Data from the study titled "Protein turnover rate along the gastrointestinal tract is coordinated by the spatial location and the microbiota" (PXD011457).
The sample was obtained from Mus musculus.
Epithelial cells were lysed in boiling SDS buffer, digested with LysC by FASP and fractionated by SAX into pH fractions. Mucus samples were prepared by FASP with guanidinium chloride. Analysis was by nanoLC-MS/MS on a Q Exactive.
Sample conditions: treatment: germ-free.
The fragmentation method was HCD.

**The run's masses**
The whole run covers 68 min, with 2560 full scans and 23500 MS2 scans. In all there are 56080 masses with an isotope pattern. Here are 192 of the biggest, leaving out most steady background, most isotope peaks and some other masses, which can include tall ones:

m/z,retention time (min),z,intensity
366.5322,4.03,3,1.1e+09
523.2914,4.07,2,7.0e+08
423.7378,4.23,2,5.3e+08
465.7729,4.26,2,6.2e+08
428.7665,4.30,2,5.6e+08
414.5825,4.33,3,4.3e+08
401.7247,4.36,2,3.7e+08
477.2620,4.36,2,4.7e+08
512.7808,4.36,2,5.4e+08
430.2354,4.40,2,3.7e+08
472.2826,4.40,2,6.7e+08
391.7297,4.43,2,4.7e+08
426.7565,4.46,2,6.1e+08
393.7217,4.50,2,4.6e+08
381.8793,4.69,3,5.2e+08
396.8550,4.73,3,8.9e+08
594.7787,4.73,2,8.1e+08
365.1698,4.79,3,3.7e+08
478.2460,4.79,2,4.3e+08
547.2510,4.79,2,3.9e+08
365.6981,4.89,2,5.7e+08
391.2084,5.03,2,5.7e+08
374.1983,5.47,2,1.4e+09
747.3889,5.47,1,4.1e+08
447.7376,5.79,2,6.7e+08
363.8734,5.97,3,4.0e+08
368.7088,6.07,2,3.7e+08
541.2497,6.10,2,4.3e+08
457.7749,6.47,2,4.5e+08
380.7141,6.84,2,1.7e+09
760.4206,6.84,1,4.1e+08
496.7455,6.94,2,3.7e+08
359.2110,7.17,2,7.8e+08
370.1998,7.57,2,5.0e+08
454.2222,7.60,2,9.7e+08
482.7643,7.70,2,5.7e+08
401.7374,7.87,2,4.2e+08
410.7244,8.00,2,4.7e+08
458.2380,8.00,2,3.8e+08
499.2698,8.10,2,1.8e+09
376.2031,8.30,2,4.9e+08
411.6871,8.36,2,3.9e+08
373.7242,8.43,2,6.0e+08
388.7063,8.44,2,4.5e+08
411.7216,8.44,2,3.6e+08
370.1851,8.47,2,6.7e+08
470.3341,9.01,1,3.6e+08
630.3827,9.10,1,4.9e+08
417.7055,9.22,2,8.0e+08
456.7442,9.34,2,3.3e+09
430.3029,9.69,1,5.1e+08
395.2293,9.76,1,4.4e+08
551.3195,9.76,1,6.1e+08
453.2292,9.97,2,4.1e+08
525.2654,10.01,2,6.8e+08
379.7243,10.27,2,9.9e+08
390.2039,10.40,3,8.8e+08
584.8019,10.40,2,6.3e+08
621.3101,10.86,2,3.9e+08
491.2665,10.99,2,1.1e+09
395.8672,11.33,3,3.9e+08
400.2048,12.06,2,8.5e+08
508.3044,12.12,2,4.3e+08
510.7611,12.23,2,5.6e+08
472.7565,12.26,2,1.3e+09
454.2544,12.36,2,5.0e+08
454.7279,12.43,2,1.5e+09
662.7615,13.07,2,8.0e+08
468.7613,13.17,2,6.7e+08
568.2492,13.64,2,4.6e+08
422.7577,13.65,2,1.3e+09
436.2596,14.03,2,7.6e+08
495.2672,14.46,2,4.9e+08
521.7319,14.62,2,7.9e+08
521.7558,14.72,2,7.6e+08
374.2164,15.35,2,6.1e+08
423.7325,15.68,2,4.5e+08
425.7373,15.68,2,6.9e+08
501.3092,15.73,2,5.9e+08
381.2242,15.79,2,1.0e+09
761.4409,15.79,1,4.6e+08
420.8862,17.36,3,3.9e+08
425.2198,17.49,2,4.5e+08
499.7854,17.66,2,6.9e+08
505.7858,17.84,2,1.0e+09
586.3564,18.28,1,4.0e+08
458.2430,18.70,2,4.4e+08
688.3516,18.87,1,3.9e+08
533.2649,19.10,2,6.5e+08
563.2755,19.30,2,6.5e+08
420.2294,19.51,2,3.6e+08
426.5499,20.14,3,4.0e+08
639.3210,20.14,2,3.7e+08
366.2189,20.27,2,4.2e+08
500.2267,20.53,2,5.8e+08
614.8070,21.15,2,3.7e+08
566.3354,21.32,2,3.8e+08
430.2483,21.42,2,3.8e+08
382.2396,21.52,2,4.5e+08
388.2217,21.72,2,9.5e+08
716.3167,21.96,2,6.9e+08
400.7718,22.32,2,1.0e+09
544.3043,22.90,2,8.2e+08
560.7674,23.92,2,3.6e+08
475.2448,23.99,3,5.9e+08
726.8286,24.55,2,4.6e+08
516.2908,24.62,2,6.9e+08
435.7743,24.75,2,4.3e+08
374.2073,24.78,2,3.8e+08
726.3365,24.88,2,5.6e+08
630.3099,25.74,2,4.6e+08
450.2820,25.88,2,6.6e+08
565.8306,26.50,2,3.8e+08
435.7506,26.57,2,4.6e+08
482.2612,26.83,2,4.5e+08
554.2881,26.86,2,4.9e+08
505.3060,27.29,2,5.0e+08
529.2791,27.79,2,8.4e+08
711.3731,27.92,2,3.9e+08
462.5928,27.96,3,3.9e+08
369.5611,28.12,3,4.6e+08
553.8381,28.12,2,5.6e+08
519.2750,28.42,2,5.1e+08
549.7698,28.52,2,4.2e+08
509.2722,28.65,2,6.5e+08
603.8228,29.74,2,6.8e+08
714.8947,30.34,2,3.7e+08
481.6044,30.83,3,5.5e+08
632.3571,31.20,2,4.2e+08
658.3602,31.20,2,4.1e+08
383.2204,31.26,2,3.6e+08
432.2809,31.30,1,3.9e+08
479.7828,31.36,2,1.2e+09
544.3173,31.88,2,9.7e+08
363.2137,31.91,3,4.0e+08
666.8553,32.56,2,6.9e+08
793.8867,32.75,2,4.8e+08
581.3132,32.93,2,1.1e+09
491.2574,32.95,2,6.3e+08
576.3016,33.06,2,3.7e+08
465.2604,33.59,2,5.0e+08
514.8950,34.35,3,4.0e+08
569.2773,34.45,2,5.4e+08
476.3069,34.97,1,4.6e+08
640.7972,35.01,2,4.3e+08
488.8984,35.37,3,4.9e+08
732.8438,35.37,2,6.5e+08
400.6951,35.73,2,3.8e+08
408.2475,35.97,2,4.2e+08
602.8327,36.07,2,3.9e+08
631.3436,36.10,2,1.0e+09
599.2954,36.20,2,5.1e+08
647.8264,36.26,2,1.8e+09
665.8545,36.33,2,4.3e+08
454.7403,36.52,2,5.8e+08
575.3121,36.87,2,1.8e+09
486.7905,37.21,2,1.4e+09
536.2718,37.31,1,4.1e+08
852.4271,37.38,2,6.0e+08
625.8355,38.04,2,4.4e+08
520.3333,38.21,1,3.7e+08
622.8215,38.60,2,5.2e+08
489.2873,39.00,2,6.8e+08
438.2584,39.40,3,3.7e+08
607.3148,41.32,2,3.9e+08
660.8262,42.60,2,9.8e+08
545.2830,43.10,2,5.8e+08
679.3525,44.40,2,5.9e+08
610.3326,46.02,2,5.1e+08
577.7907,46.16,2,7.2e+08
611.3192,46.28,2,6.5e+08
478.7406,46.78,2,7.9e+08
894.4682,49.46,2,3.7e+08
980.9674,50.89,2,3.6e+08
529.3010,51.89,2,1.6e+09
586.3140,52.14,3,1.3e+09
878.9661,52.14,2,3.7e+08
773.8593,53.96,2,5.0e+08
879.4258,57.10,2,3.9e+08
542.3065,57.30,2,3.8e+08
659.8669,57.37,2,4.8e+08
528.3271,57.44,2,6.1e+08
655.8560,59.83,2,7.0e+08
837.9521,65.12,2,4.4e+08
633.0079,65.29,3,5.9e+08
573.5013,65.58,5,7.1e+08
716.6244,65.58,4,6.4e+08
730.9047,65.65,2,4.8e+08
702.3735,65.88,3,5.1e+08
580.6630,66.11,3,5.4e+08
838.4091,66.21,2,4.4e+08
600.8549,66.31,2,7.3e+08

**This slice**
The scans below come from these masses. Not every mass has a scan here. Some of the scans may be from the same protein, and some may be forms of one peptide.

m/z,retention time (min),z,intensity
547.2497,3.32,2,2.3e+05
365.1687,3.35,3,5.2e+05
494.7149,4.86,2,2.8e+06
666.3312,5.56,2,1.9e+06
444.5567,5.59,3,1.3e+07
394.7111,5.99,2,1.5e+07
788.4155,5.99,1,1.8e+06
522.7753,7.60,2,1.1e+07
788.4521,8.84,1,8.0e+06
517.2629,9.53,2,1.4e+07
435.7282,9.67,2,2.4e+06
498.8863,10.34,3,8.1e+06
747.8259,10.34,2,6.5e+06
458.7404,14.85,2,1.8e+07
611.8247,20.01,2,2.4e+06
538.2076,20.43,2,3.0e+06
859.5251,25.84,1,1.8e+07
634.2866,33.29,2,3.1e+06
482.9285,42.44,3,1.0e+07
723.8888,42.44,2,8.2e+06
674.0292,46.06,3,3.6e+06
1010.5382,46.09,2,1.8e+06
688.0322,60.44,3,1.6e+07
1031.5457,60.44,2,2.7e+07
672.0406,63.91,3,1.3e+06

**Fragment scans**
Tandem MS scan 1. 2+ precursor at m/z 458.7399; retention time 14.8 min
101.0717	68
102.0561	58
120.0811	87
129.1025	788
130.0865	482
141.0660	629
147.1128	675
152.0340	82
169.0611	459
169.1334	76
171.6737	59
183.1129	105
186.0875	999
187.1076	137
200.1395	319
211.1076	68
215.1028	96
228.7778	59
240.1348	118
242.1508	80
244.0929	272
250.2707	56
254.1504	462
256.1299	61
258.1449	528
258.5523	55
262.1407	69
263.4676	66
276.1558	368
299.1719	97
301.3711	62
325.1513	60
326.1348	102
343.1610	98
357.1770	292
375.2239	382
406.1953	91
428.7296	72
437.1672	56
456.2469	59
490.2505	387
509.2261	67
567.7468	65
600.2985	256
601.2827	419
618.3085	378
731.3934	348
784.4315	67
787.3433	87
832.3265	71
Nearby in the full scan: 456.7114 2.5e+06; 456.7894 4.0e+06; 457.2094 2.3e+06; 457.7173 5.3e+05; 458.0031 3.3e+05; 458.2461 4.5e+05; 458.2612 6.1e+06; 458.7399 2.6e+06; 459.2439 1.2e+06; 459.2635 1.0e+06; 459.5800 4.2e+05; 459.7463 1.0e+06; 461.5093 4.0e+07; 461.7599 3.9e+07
Best match: ANIQDVEK - 0.99
Interpreted peaks: 101.0717 -> imm(Q), 102.0561 -> imm(E), 129.1025 -> y1-H2O, 130.0865 -> y1-NH3, 147.1128 -> y1, 169.0611 -> b2-NH3, 186.0875 -> b2, 187.1076 -> int DV-CO, 215.1028 -> int DV, 242.1508 -> int IQ, 244.0929 -> int QD, 258.1449 -> y2-H2O, 276.1558 -> y2, 299.1719 -> b3, 343.1610 -> int QDV, 357.1770 -> int IQD, 375.2239 -> y3, 456.2469 -> int IQDV, 490.2505 -> y4, 600.2985 -> y5-H2O, 601.2827 -> y5-NH3, 618.3085 -> y5, 731.3934 -> y6

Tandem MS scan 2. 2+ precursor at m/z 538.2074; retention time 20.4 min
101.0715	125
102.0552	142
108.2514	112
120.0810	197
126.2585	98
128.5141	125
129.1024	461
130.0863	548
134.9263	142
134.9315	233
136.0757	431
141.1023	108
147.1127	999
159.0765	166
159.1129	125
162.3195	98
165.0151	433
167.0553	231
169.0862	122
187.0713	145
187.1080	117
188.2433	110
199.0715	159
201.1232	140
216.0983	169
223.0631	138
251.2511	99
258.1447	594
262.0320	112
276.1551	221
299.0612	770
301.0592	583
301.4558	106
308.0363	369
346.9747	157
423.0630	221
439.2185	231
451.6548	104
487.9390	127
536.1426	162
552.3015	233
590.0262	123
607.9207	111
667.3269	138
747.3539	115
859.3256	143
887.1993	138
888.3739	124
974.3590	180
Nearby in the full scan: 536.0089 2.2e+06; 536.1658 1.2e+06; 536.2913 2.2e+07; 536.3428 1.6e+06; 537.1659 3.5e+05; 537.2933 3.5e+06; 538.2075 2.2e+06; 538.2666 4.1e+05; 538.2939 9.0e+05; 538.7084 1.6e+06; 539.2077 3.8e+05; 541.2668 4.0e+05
Best match: no confident match

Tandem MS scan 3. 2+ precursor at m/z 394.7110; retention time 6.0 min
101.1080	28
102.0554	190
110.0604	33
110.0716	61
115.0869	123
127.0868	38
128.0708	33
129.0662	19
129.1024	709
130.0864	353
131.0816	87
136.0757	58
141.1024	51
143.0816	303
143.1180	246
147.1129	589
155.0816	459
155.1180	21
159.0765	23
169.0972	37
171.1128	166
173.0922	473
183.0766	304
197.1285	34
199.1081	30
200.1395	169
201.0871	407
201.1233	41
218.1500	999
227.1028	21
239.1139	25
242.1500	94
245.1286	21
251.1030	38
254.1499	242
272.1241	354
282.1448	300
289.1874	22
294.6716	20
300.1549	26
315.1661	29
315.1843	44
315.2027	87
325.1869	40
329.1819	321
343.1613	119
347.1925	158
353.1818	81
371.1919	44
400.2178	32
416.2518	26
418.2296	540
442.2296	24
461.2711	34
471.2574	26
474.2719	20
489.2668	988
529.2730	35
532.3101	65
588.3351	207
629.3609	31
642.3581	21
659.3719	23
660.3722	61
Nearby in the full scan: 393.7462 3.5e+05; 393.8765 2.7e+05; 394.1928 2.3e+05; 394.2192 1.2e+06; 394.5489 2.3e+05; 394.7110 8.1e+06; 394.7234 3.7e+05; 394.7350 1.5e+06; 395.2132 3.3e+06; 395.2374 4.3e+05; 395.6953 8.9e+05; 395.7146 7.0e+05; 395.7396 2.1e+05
Best match: EAVAAEAK - 0.99
Interpreted peaks: 101.1080 -> imm(K), 102.0554 -> a1, 115.0869 -> int AA-CO, 129.1024 -> y1-H2O, 130.0864 -> y1-NH3, 143.0816 -> int AA, 143.1180 -> int AV-CO, 147.1129 -> y1, 171.1128 -> int AV, 173.0922 -> a2, 183.0766 -> b2-H2O, 200.1395 -> y2-H2O, 201.0871 -> b2, 201.1233 -> y2-NH3, 218.1500 -> y2, 242.1500 -> int AVA, 272.1241 -> int AAE, 282.1448 -> b3-H2O, 294.6716 -> y6^2, 300.1549 -> b3, 329.1819 -> y3-H2O, 343.1613 -> int AAEA, 347.1925 -> y3, 353.1818 -> b4-H2O, 371.1919 -> b4, 400.2178 -> y4-H2O, 418.2296 -> y4, 442.2296 -> b5, 471.2574 -> y5-H2O, 489.2668 -> y5, 588.3351 -> y6, 659.3719 -> y7

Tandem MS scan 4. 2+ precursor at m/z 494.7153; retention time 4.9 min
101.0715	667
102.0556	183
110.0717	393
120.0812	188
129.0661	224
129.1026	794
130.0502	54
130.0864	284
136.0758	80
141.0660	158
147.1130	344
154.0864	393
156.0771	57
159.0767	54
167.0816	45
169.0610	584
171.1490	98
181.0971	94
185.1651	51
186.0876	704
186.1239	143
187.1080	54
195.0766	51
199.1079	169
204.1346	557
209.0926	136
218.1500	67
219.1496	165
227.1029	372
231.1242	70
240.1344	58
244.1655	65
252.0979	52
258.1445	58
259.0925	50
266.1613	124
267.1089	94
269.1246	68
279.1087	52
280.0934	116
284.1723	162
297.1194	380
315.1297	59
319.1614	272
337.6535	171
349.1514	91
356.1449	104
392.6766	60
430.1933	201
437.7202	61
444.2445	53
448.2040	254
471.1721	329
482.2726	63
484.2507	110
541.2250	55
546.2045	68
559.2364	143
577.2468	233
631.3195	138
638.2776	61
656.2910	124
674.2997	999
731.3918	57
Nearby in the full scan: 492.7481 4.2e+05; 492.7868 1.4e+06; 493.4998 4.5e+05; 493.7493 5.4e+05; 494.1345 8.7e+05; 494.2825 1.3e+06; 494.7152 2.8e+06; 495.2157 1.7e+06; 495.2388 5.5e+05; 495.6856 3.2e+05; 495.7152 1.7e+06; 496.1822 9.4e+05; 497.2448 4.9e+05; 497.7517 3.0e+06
Best match: EGQPEEDGK - 0.99
Interpreted peaks: 101.0715 -> imm(Q), 102.0556 -> a1, 129.1026 -> y1-H2O, 130.0864 -> y1-NH3, 147.1130 -> y1, 159.0767 -> a2, 169.0610 -> b2-H2O, 186.0876 -> int GQ, 186.1239 -> y2-H2O, 187.1080 -> y2-NH3, 199.1079 -> int PE-CO, 204.1346 -> y2, 209.0926 -> int PE-H2O, 227.1029 -> int PE, 259.0925 -> int EE, 297.1194 -> b3-H2O, 315.1297 -> b3, 319.1614 -> y3, 337.6535 -> y6^2, 356.1449 -> int PEE, 392.6766 -> y7-H2O^2, 430.1933 -> y8^2, 448.2040 -> y4, 471.1721 -> int PEED, 541.2250 -> b5, 559.2364 -> y5-H2O, 577.2468 -> y5, 656.2910 -> y6-H2O, 674.2997 -> y6

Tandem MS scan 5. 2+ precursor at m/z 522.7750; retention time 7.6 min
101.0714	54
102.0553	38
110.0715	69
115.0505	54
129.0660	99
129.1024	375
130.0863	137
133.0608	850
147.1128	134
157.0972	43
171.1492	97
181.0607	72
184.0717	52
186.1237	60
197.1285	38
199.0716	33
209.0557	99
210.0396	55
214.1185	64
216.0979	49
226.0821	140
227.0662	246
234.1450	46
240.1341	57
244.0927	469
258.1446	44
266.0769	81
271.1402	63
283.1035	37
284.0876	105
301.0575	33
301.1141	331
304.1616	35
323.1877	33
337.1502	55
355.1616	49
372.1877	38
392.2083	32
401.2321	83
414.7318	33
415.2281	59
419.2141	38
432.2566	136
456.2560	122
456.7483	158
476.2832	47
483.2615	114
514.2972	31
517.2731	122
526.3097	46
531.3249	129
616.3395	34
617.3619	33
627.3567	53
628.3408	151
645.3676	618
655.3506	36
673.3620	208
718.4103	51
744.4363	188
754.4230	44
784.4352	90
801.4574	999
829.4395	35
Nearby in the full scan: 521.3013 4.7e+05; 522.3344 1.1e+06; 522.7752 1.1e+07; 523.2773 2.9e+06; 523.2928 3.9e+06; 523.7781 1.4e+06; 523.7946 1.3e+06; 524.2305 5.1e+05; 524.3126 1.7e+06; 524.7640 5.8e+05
Best match: DQGVNVREK - 0.99
Interpreted peaks: 101.0714 -> imm(Q), 102.0553 -> imm(E), 129.1024 -> y1-H2O, 130.0863 -> y1-NH3, 147.1128 -> y1, 157.0972 -> int GV, 186.1237 -> int VN-CO, 214.1185 -> int VN, 216.0979 -> a2, 226.0821 -> b2-H2O, 227.0662 -> b2-NH3, 244.0927 -> b2, 258.1446 -> y2-H2O, 271.1402 -> int GVN, 283.1035 -> b3-H2O, 284.0876 -> b3-NH3, 301.1141 -> b3, 323.1877 -> y5^2, 401.2321 -> y7^2, 415.2281 -> y3-NH3, 432.2566 -> y3, 456.2560 -> y8-H2O^2, 456.7483 -> y8-NH3^2, 514.2972 -> y4-NH3, 531.3249 -> y4, 627.3567 -> y5-H2O, 628.3408 -> y5-NH3, 645.3676 -> y5, 744.4363 -> y6, 784.4352 -> y7-NH3, 801.4574 -> y7

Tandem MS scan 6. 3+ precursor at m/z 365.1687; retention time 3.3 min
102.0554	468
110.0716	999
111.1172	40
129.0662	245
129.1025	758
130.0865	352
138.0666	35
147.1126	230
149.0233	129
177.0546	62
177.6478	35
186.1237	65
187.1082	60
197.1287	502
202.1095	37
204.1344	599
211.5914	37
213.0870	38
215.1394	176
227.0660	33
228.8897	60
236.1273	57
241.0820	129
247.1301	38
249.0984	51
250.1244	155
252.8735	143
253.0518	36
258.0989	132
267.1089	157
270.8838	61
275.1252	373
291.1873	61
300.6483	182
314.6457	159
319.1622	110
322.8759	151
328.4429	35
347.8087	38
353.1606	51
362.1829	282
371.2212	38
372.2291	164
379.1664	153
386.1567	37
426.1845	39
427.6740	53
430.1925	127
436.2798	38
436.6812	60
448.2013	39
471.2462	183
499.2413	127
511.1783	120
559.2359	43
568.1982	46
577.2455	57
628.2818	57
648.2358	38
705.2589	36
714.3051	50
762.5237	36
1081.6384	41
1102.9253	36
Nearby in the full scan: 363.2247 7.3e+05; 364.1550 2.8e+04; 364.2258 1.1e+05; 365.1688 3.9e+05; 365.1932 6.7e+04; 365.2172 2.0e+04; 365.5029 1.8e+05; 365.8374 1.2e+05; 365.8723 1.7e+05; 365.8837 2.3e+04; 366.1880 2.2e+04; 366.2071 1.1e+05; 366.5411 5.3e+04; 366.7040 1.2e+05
Best match: EIHHEEDGK - 0.99
Interpreted peaks: 102.0554 -> a1, 110.0716 -> imm(H), 129.1025 -> y1-H2O, 130.0865 -> y1-NH3, 147.1126 -> y1, 186.1237 -> y2-H2O, 187.1082 -> y2-NH3, 204.1344 -> y2, 215.1394 -> a2, 247.1301 -> int HH-CO, 249.0984 -> int HE-H2O, 250.1244 -> b4-H2O^2, 267.1089 -> int HE, 275.1252 -> int HH, 314.6457 -> b5-H2O^2, 319.1622 -> y3, 362.1829 -> b3-H2O, 379.1664 -> b6-H2O^2, 426.1845 -> y7^2, 430.1925 -> y4-H2O, 436.6812 -> b7-H2O^2, 448.2013 -> y4, 499.2413 -> b4-H2O, 511.1783 -> int HEED, 559.2359 -> y5-H2O, 577.2455 -> y5, 628.2818 -> b5-H2O, 714.3051 -> y6

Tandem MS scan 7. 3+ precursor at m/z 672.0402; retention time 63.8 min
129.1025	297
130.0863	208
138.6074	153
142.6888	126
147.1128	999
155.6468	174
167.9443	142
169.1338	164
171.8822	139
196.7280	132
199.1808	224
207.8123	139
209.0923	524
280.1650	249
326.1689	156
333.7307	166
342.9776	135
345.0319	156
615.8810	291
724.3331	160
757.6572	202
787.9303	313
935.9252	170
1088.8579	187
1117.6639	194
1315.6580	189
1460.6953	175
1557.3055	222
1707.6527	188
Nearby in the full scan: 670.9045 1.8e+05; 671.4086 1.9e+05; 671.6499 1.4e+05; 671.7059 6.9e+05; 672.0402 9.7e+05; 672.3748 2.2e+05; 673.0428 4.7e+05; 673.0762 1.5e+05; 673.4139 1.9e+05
Best match: EPVLNDDLPSRLLYGAIK via the M+1 peak - 0.90
Interpreted peaks: 129.1025 -> y1-H2O, 130.0863 -> y1-NH3, 147.1128 -> y1, 209.0923 -> b2-H2O, 326.1689 -> b3, 615.8810 -> y11^2, 787.9303 -> y14^2, 1117.6639 -> y10

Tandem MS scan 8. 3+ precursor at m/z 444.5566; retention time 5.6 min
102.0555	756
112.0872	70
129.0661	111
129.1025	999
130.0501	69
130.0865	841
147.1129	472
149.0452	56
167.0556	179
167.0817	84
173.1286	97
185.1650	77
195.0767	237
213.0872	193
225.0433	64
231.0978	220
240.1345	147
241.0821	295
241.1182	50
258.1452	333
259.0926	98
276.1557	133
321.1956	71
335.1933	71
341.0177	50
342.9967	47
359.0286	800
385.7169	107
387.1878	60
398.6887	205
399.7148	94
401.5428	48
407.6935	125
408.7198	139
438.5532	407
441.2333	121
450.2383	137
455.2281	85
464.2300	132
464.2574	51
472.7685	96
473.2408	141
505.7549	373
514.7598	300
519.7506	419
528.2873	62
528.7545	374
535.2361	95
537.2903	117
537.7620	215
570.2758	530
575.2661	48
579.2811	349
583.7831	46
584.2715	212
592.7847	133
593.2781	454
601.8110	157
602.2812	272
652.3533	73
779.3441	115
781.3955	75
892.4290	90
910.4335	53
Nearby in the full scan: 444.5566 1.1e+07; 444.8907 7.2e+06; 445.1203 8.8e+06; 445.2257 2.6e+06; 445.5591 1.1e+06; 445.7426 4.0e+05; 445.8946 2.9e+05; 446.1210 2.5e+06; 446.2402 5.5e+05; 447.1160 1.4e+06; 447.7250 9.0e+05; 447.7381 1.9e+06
Best match: EEENRRLEEK - 0.99
Interpreted peaks: 102.0555 -> a1, 112.0872 -> imm(R-NH3), 129.1025 -> y1-H2O, 130.0865 -> y1-NH3, 147.1129 -> y1, 231.0978 -> a2, 241.0821 -> b2-H2O, 258.1452 -> y2-H2O, 259.0926 -> b2, 276.1557 -> y2, 387.1878 -> y3-H2O, 398.6887 -> b6-H2O^2, 401.5428 -> y9^3, 407.6935 -> b6^2, 438.5532 -> precursor-H2O^3, 455.2281 -> b7-H2O^2, 464.2574 -> y7-NH3^2, 472.7685 -> y7^2, 519.7506 -> b8-H2O^2, 528.2873 -> y8-H2O^2, 528.7545 -> b8^2, 537.2903 -> y8^2, 584.2715 -> b9-H2O^2, 593.2781 -> b9^2, 601.8110 -> y9^2, 910.4335 -> b7-NH3

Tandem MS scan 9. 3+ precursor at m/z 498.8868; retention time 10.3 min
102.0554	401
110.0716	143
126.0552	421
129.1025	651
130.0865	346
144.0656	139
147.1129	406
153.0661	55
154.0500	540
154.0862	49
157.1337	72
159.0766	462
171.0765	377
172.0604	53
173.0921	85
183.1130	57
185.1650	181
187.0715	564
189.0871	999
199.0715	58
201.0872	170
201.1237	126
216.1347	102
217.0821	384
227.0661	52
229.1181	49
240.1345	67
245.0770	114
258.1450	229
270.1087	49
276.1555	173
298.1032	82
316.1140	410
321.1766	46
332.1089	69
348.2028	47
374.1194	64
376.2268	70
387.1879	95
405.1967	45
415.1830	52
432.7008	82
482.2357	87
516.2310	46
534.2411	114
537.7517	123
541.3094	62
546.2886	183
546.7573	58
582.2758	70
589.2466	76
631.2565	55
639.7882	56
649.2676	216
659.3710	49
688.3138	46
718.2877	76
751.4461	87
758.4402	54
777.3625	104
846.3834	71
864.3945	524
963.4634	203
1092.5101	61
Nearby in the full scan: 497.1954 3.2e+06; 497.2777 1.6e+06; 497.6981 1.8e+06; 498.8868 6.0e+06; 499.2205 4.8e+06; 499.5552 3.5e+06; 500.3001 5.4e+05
Best match: SEDAEVSKDEEEK - 0.99
Interpreted peaks: 102.0554 -> imm(E), 129.1025 -> y1-H2O, 130.0865 -> y1-NH3, 147.1129 -> y1, 159.0766 -> int DA-CO, 173.0921 -> int AE-CO, 187.0715 -> int DA, 189.0871 -> a2, 199.0715 -> b2-H2O, 201.0872 -> int AE, 201.1237 -> int EV-CO, 216.1347 -> int SK, 217.0821 -> b2, 227.0661 -> int ED-H2O, 229.1181 -> int EV, 245.0770 -> int ED, 258.1450 -> y2-H2O, 276.1555 -> y2, 298.1032 -> int EDA-H2O, 316.1140 -> int EDA, 332.1089 -> b3, 374.1194 -> int DEE, 387.1879 -> y3-H2O, 405.1967 -> y3, 415.1830 -> b8-NH3^2, 432.7008 -> y7^2, 482.2357 -> y8^2, 516.2310 -> y4-H2O, 534.2411 -> y4, 537.7517 -> y9-H2O^2, 546.7573 -> y9^2, 582.2758 -> y10^2, 631.2565 -> b6, 639.7882 -> y11^2, 649.2676 -> y5, 718.2877 -> b7, 777.3625 -> y6, 846.3834 -> b8, 864.3945 -> y7, 963.4634 -> y8, 1092.5101 -> y9

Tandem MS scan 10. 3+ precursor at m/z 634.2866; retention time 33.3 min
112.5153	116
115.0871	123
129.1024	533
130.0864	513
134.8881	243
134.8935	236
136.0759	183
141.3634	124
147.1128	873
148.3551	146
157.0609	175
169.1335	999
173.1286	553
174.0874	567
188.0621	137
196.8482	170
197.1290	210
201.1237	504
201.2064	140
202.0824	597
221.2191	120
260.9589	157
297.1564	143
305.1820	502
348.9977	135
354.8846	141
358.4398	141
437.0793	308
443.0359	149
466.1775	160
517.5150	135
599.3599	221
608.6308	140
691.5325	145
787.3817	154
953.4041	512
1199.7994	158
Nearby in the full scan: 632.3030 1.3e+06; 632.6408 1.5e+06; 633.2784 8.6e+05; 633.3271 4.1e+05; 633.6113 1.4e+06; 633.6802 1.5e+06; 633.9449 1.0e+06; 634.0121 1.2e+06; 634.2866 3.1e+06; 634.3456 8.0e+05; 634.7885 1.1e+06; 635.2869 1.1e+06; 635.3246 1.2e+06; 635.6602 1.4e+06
Best match: no peptide assigned

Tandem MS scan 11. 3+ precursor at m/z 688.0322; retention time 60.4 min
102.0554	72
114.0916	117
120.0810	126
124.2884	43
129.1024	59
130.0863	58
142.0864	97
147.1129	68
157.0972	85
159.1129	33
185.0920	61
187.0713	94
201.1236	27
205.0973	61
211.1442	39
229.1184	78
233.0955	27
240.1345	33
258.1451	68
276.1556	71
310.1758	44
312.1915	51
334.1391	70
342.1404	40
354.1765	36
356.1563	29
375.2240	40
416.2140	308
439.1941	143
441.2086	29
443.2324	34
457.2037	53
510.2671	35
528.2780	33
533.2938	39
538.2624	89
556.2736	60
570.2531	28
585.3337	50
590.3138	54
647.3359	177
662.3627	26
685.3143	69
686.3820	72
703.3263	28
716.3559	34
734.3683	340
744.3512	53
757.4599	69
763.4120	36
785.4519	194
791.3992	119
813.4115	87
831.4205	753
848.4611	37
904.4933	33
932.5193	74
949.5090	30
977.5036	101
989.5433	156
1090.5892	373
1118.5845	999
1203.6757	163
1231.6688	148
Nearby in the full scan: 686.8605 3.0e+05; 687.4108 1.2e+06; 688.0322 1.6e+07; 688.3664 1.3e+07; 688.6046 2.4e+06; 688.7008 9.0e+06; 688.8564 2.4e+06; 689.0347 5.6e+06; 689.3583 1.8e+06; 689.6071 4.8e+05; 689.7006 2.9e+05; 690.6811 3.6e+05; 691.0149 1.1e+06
Best match: (ac)-VSVTRTVFGELPSGGGTVEK - 0.99
Interpreted peaks: 102.0554 -> imm(E), 114.0916 -> a1, 120.0810 -> imm(F), 129.1024 -> y1-H2O, 130.0863 -> y1-NH3, 142.0864 -> b1, 147.1129 -> y1, 157.0972 -> int PS-CO, 185.0920 -> int PS, 187.0713 -> int GE, 201.1236 -> a2, 205.0973 -> int FG, 211.1442 -> int LP, 229.1184 -> b2, 258.1451 -> y2-H2O, 276.1556 -> y2, 310.1758 -> b3-H2O, 334.1391 -> int FGE, 356.1563 -> int PSGGG, 375.2240 -> y3, 416.2140 -> y9^2, 457.2037 -> int PSGGGT, 533.2938 -> y5, 585.3337 -> b5, 590.3138 -> y6, 647.3359 -> y7, 686.3820 -> b6, 716.3559 -> y8-H2O, 734.3683 -> y8, 757.4599 -> a7, 785.4519 -> b7, 813.4115 -> y9-H2O, 831.4205 -> y9, 932.5193 -> b8, 989.5433 -> b9, 1090.5892 -> a10, 1118.5845 -> b10, 1203.6757 -> a11, 1231.6688 -> b11

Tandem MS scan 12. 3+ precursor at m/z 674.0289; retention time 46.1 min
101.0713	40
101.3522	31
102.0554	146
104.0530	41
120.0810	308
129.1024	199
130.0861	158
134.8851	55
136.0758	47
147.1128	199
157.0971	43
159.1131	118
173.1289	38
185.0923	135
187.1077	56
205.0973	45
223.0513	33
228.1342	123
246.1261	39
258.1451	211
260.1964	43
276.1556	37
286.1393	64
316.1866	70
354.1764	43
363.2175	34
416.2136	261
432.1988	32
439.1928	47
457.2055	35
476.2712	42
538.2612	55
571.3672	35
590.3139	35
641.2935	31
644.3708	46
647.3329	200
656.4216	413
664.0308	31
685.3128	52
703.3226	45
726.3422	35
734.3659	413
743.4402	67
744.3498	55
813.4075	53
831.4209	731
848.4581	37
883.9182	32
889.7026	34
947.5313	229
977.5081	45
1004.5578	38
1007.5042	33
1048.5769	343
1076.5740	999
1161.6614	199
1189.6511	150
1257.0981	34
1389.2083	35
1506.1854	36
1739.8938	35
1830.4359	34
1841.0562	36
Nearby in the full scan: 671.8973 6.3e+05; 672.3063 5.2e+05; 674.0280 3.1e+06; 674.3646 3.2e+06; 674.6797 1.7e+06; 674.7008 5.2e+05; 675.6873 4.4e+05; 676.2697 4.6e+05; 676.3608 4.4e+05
Relative to scan 11, this peptide measures about 42.01 Da lighter. Shared peaks include that scan's y1, y2, y6, y7, y8, y9 and y9^2. Moved by the same mass: that scan's b2 to 187.1077, b6 to 644.3708, b7 to 743.4402, b9 to 947.5313, b10 to 1076.5740.
Best match: VSVTRTVFGELPSGGGTVEK - 0.99
Interpreted peaks: 102.0554 -> imm(E), 120.0810 -> imm(F), 129.1024 -> y1-H2O, 130.0861 -> y1-NH3, 147.1128 -> y1, 157.0971 -> int PS-CO, 159.1131 -> a2, 185.0923 -> int PS, 187.1077 -> b2, 205.0973 -> int FG, 258.1451 -> y2-H2O, 276.1556 -> y2, 363.2175 -> b7-H2O^2, 416.2136 -> y9^2, 457.2055 -> int PSGGGT, 476.2712 -> y4, 590.3139 -> y6, 644.3708 -> b6, 647.3329 -> y7, 734.3659 -> y8, 743.4402 -> b7, 813.4075 -> y9-H2O, 831.4209 -> y9, 947.5313 -> b9, 1048.5769 -> a10, 1076.5740 -> b10, 1161.6614 -> a11, 1189.6511 -> b11

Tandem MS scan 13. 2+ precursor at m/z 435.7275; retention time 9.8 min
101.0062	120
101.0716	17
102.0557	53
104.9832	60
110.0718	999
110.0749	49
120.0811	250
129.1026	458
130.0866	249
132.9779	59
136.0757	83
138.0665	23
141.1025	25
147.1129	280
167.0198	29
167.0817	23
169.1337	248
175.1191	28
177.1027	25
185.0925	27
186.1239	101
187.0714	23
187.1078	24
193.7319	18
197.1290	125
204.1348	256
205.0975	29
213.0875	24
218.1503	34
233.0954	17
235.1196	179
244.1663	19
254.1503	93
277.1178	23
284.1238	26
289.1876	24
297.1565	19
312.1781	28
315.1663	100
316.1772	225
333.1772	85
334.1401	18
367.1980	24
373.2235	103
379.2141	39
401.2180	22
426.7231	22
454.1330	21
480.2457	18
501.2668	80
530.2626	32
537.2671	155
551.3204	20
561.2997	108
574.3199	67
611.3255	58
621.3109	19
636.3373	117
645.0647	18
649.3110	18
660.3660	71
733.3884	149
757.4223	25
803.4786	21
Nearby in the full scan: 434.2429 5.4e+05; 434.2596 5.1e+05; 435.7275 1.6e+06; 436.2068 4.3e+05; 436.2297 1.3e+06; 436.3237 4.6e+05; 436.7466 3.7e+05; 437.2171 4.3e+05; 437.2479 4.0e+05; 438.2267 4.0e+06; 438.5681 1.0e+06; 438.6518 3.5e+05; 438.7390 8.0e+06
Best match: HPVGFEGK - 0.99
Interpreted peaks: 102.0557 -> imm(E), 110.0718 -> imm(H), 120.0811 -> imm(F), 129.1026 -> y1-H2O, 130.0866 -> y1-NH3, 147.1129 -> y1, 169.1337 -> int PV-CO, 177.1027 -> int GF-CO, 186.1239 -> y2-H2O, 187.0714 -> int EG, 187.1078 -> y2-NH3, 197.1290 -> int PV, 204.1348 -> y2, 205.0975 -> int GF, 235.1196 -> b2, 254.1503 -> int PVG, 277.1178 -> int FE, 315.1663 -> y3-H2O, 316.1772 -> b3-H2O, 333.1772 -> y3, 334.1401 -> int GFE, 367.1980 -> y7^2, 401.2180 -> int PVGF, 426.7231 -> precursor-H2O^2, 480.2457 -> y4, 530.2626 -> int PVGFE, 537.2671 -> y5, 636.3373 -> y6, 649.3110 -> b6-H2O, 733.3884 -> y7

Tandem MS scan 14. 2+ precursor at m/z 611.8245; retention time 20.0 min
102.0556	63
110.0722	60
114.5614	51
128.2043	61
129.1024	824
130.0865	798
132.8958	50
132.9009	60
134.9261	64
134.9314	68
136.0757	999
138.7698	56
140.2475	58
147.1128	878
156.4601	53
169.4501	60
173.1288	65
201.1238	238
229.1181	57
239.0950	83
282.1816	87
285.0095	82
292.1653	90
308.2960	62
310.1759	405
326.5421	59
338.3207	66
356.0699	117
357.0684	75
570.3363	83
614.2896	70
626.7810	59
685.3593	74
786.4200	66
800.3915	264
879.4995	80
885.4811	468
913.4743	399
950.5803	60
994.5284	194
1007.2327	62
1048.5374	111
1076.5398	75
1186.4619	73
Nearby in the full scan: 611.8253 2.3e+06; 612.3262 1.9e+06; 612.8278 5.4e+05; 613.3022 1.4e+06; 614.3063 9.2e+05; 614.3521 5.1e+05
Best match: VEDNRVSLYK - 0.99
Interpreted peaks: 102.0556 -> imm(E), 129.1024 -> y1-H2O, 130.0865 -> y1-NH3, 136.0757 -> imm(Y), 147.1128 -> y1, 201.1238 -> a2, 229.1181 -> b2, 292.1653 -> y2-H2O, 310.1759 -> y2, 614.2896 -> b5, 800.3915 -> b7, 879.4995 -> y7, 885.4811 -> a8, 913.4743 -> b8, 994.5284 -> y8, 1048.5374 -> a9, 1076.5398 -> b9

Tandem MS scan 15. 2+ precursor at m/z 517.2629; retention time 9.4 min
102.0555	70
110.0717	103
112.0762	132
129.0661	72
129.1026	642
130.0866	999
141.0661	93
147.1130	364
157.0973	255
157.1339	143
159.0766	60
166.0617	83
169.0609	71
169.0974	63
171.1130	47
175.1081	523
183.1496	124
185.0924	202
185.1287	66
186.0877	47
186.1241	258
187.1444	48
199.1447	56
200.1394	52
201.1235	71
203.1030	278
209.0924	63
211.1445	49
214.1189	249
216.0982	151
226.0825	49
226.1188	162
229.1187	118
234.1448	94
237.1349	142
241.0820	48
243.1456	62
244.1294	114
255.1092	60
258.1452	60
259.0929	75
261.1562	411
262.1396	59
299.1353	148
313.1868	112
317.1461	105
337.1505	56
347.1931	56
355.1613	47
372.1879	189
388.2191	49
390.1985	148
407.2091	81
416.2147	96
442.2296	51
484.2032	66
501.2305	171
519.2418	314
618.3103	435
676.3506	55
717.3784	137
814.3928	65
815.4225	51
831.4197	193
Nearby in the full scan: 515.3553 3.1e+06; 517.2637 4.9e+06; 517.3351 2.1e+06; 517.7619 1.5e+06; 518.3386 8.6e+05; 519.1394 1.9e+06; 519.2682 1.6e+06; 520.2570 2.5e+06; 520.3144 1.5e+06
Best match: TTNVVEENK - 0.99
Interpreted peaks: 102.0555 -> imm(E), 129.1026 -> y1-H2O, 130.0866 -> y1-NH3, 147.1130 -> y1, 175.1081 -> a2, 185.0924 -> b2-H2O, 186.1241 -> int NV-CO, 199.1447 -> int VV, 201.1235 -> int VE-CO, 203.1030 -> b2, 214.1189 -> int NV, 216.0982 -> int TN, 229.1187 -> int VE, 241.0820 -> int EE-H2O, 243.1456 -> y2-H2O, 244.1294 -> y2-NH3, 259.0929 -> int EE, 261.1562 -> y2, 299.1353 -> b3-H2O, 313.1868 -> int NVV, 317.1461 -> b3, 372.1879 -> y3-H2O, 388.2191 -> a4, 390.1985 -> y3, 407.2091 -> y7-H2O^2, 416.2147 -> b4, 442.2296 -> int NVVE, 501.2305 -> y4-H2O, 519.2418 -> y4, 618.3103 -> y5, 717.3784 -> y6, 814.3928 -> y7-NH3, 831.4197 -> y7

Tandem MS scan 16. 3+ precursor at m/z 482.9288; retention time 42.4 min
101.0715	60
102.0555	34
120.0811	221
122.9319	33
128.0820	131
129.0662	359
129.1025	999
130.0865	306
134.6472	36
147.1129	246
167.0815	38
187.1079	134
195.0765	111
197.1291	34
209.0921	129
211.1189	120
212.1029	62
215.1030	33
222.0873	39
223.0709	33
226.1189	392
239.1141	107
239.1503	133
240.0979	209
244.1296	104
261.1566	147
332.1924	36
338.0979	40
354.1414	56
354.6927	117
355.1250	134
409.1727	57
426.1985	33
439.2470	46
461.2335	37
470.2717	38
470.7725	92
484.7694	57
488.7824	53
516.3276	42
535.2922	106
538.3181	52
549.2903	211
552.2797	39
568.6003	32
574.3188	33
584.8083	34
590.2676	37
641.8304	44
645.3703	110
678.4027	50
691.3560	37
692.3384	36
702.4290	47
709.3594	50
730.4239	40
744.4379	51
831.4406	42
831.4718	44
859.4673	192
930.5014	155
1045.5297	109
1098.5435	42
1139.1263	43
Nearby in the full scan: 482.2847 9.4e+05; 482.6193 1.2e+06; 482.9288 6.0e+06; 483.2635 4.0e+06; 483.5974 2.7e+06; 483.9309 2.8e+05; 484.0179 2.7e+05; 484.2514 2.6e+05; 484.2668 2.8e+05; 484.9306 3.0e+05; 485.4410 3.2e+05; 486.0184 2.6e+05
Best match: QQDVVRFLEANK - 0.99
Interpreted peaks: 101.0715 -> a1, 102.0555 -> imm(E), 120.0811 -> imm(F), 129.1025 -> y1-H2O, 130.0865 -> y1-NH3, 147.1129 -> y1, 239.1141 -> b2-H2O, 240.0979 -> b2-NH3, 244.1296 -> y2-NH3, 261.1566 -> y2, 332.1924 -> y3, 354.1414 -> b3-H2O, 354.6927 -> b6-H2O^2, 355.1250 -> b3-NH3, 439.2470 -> y7^2, 461.2335 -> y4, 470.2717 -> int DVVR, 484.7694 -> b8-H2O^2, 488.7824 -> y8^2, 516.3276 -> int VRFL, 538.3181 -> y9^2, 549.2903 -> b9-H2O^2, 552.2797 -> b5-H2O, 574.3188 -> y5, 584.8083 -> b10-H2O^2, 641.8304 -> b11-H2O^2, 709.3594 -> b6-NH3

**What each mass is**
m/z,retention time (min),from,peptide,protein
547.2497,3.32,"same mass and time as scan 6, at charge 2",EIHHEEDGK,Hmgn5
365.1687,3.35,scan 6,EIHHEEDGK,Hmgn5
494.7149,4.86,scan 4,EGQPEEDGK,Hmgn5
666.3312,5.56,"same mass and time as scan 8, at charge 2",EEENRRLEEK,Dbnl
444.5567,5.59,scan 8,EEENRRLEEK,Dbnl
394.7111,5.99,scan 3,EAVAAEAK,Hmgn5
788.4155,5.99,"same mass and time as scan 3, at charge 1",EAVAAEAK,Hmgn5
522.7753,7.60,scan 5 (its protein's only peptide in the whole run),DQGVNVREK,Epn1 (or a close relative) (rests on one peptide)
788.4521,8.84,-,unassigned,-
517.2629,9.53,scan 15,TTNVVEENK,Hmgn5
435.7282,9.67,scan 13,HPVGFEGK,Fmo2
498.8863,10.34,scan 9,SEDAEVSKDEEEK,Hmgn5
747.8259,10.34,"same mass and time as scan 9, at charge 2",SEDAEVSKDEEEK,Hmgn5
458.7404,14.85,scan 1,ANIQDVEK,Hmgn5
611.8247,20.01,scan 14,VEDNRVSLYK,Fmo2
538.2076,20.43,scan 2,unassigned,-
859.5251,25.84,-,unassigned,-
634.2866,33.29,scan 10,unassigned,-
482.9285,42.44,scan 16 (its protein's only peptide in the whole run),QQDVVRFLEANK,Sh3bgrl2 (rests on one peptide)
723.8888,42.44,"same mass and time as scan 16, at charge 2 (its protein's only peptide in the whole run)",QQDVVRFLEANK,Sh3bgrl2 (rests on one peptide)
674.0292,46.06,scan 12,VSVTRTVFGELPSGGGTVEK,Galm
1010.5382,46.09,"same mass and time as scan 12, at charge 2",VSVTRTVFGELPSGGGTVEK,Galm
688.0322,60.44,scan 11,(ac)-VSVTRTVFGELPSGGGTVEK,Galm
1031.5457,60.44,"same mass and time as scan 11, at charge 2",(ac)-VSVTRTVFGELPSGGGTVEK,Galm
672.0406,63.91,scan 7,EPVLNDDLPSRLLYGAIK via the M+1 peak,Fmo2

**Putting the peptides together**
- Scans 1, 3, 4, 6, 9 and 15: 6 peptides of High mobility group nucleosome-binding domain-containing protein 5 (Hmgn5, Q9JL35). These scans cover residues 45-53, 114-121, 127-134, 167-179, 237-245 and 273-281 of its 406 residues.
- Scans 7, 13 and 14: 3 peptides of Dimethylaniline monooxygenase [N-oxide-forming] 2 (Fmo2, Q8K2I3). These scans cover residues 178-185, 281-298 and 345-354 of its 535 residues.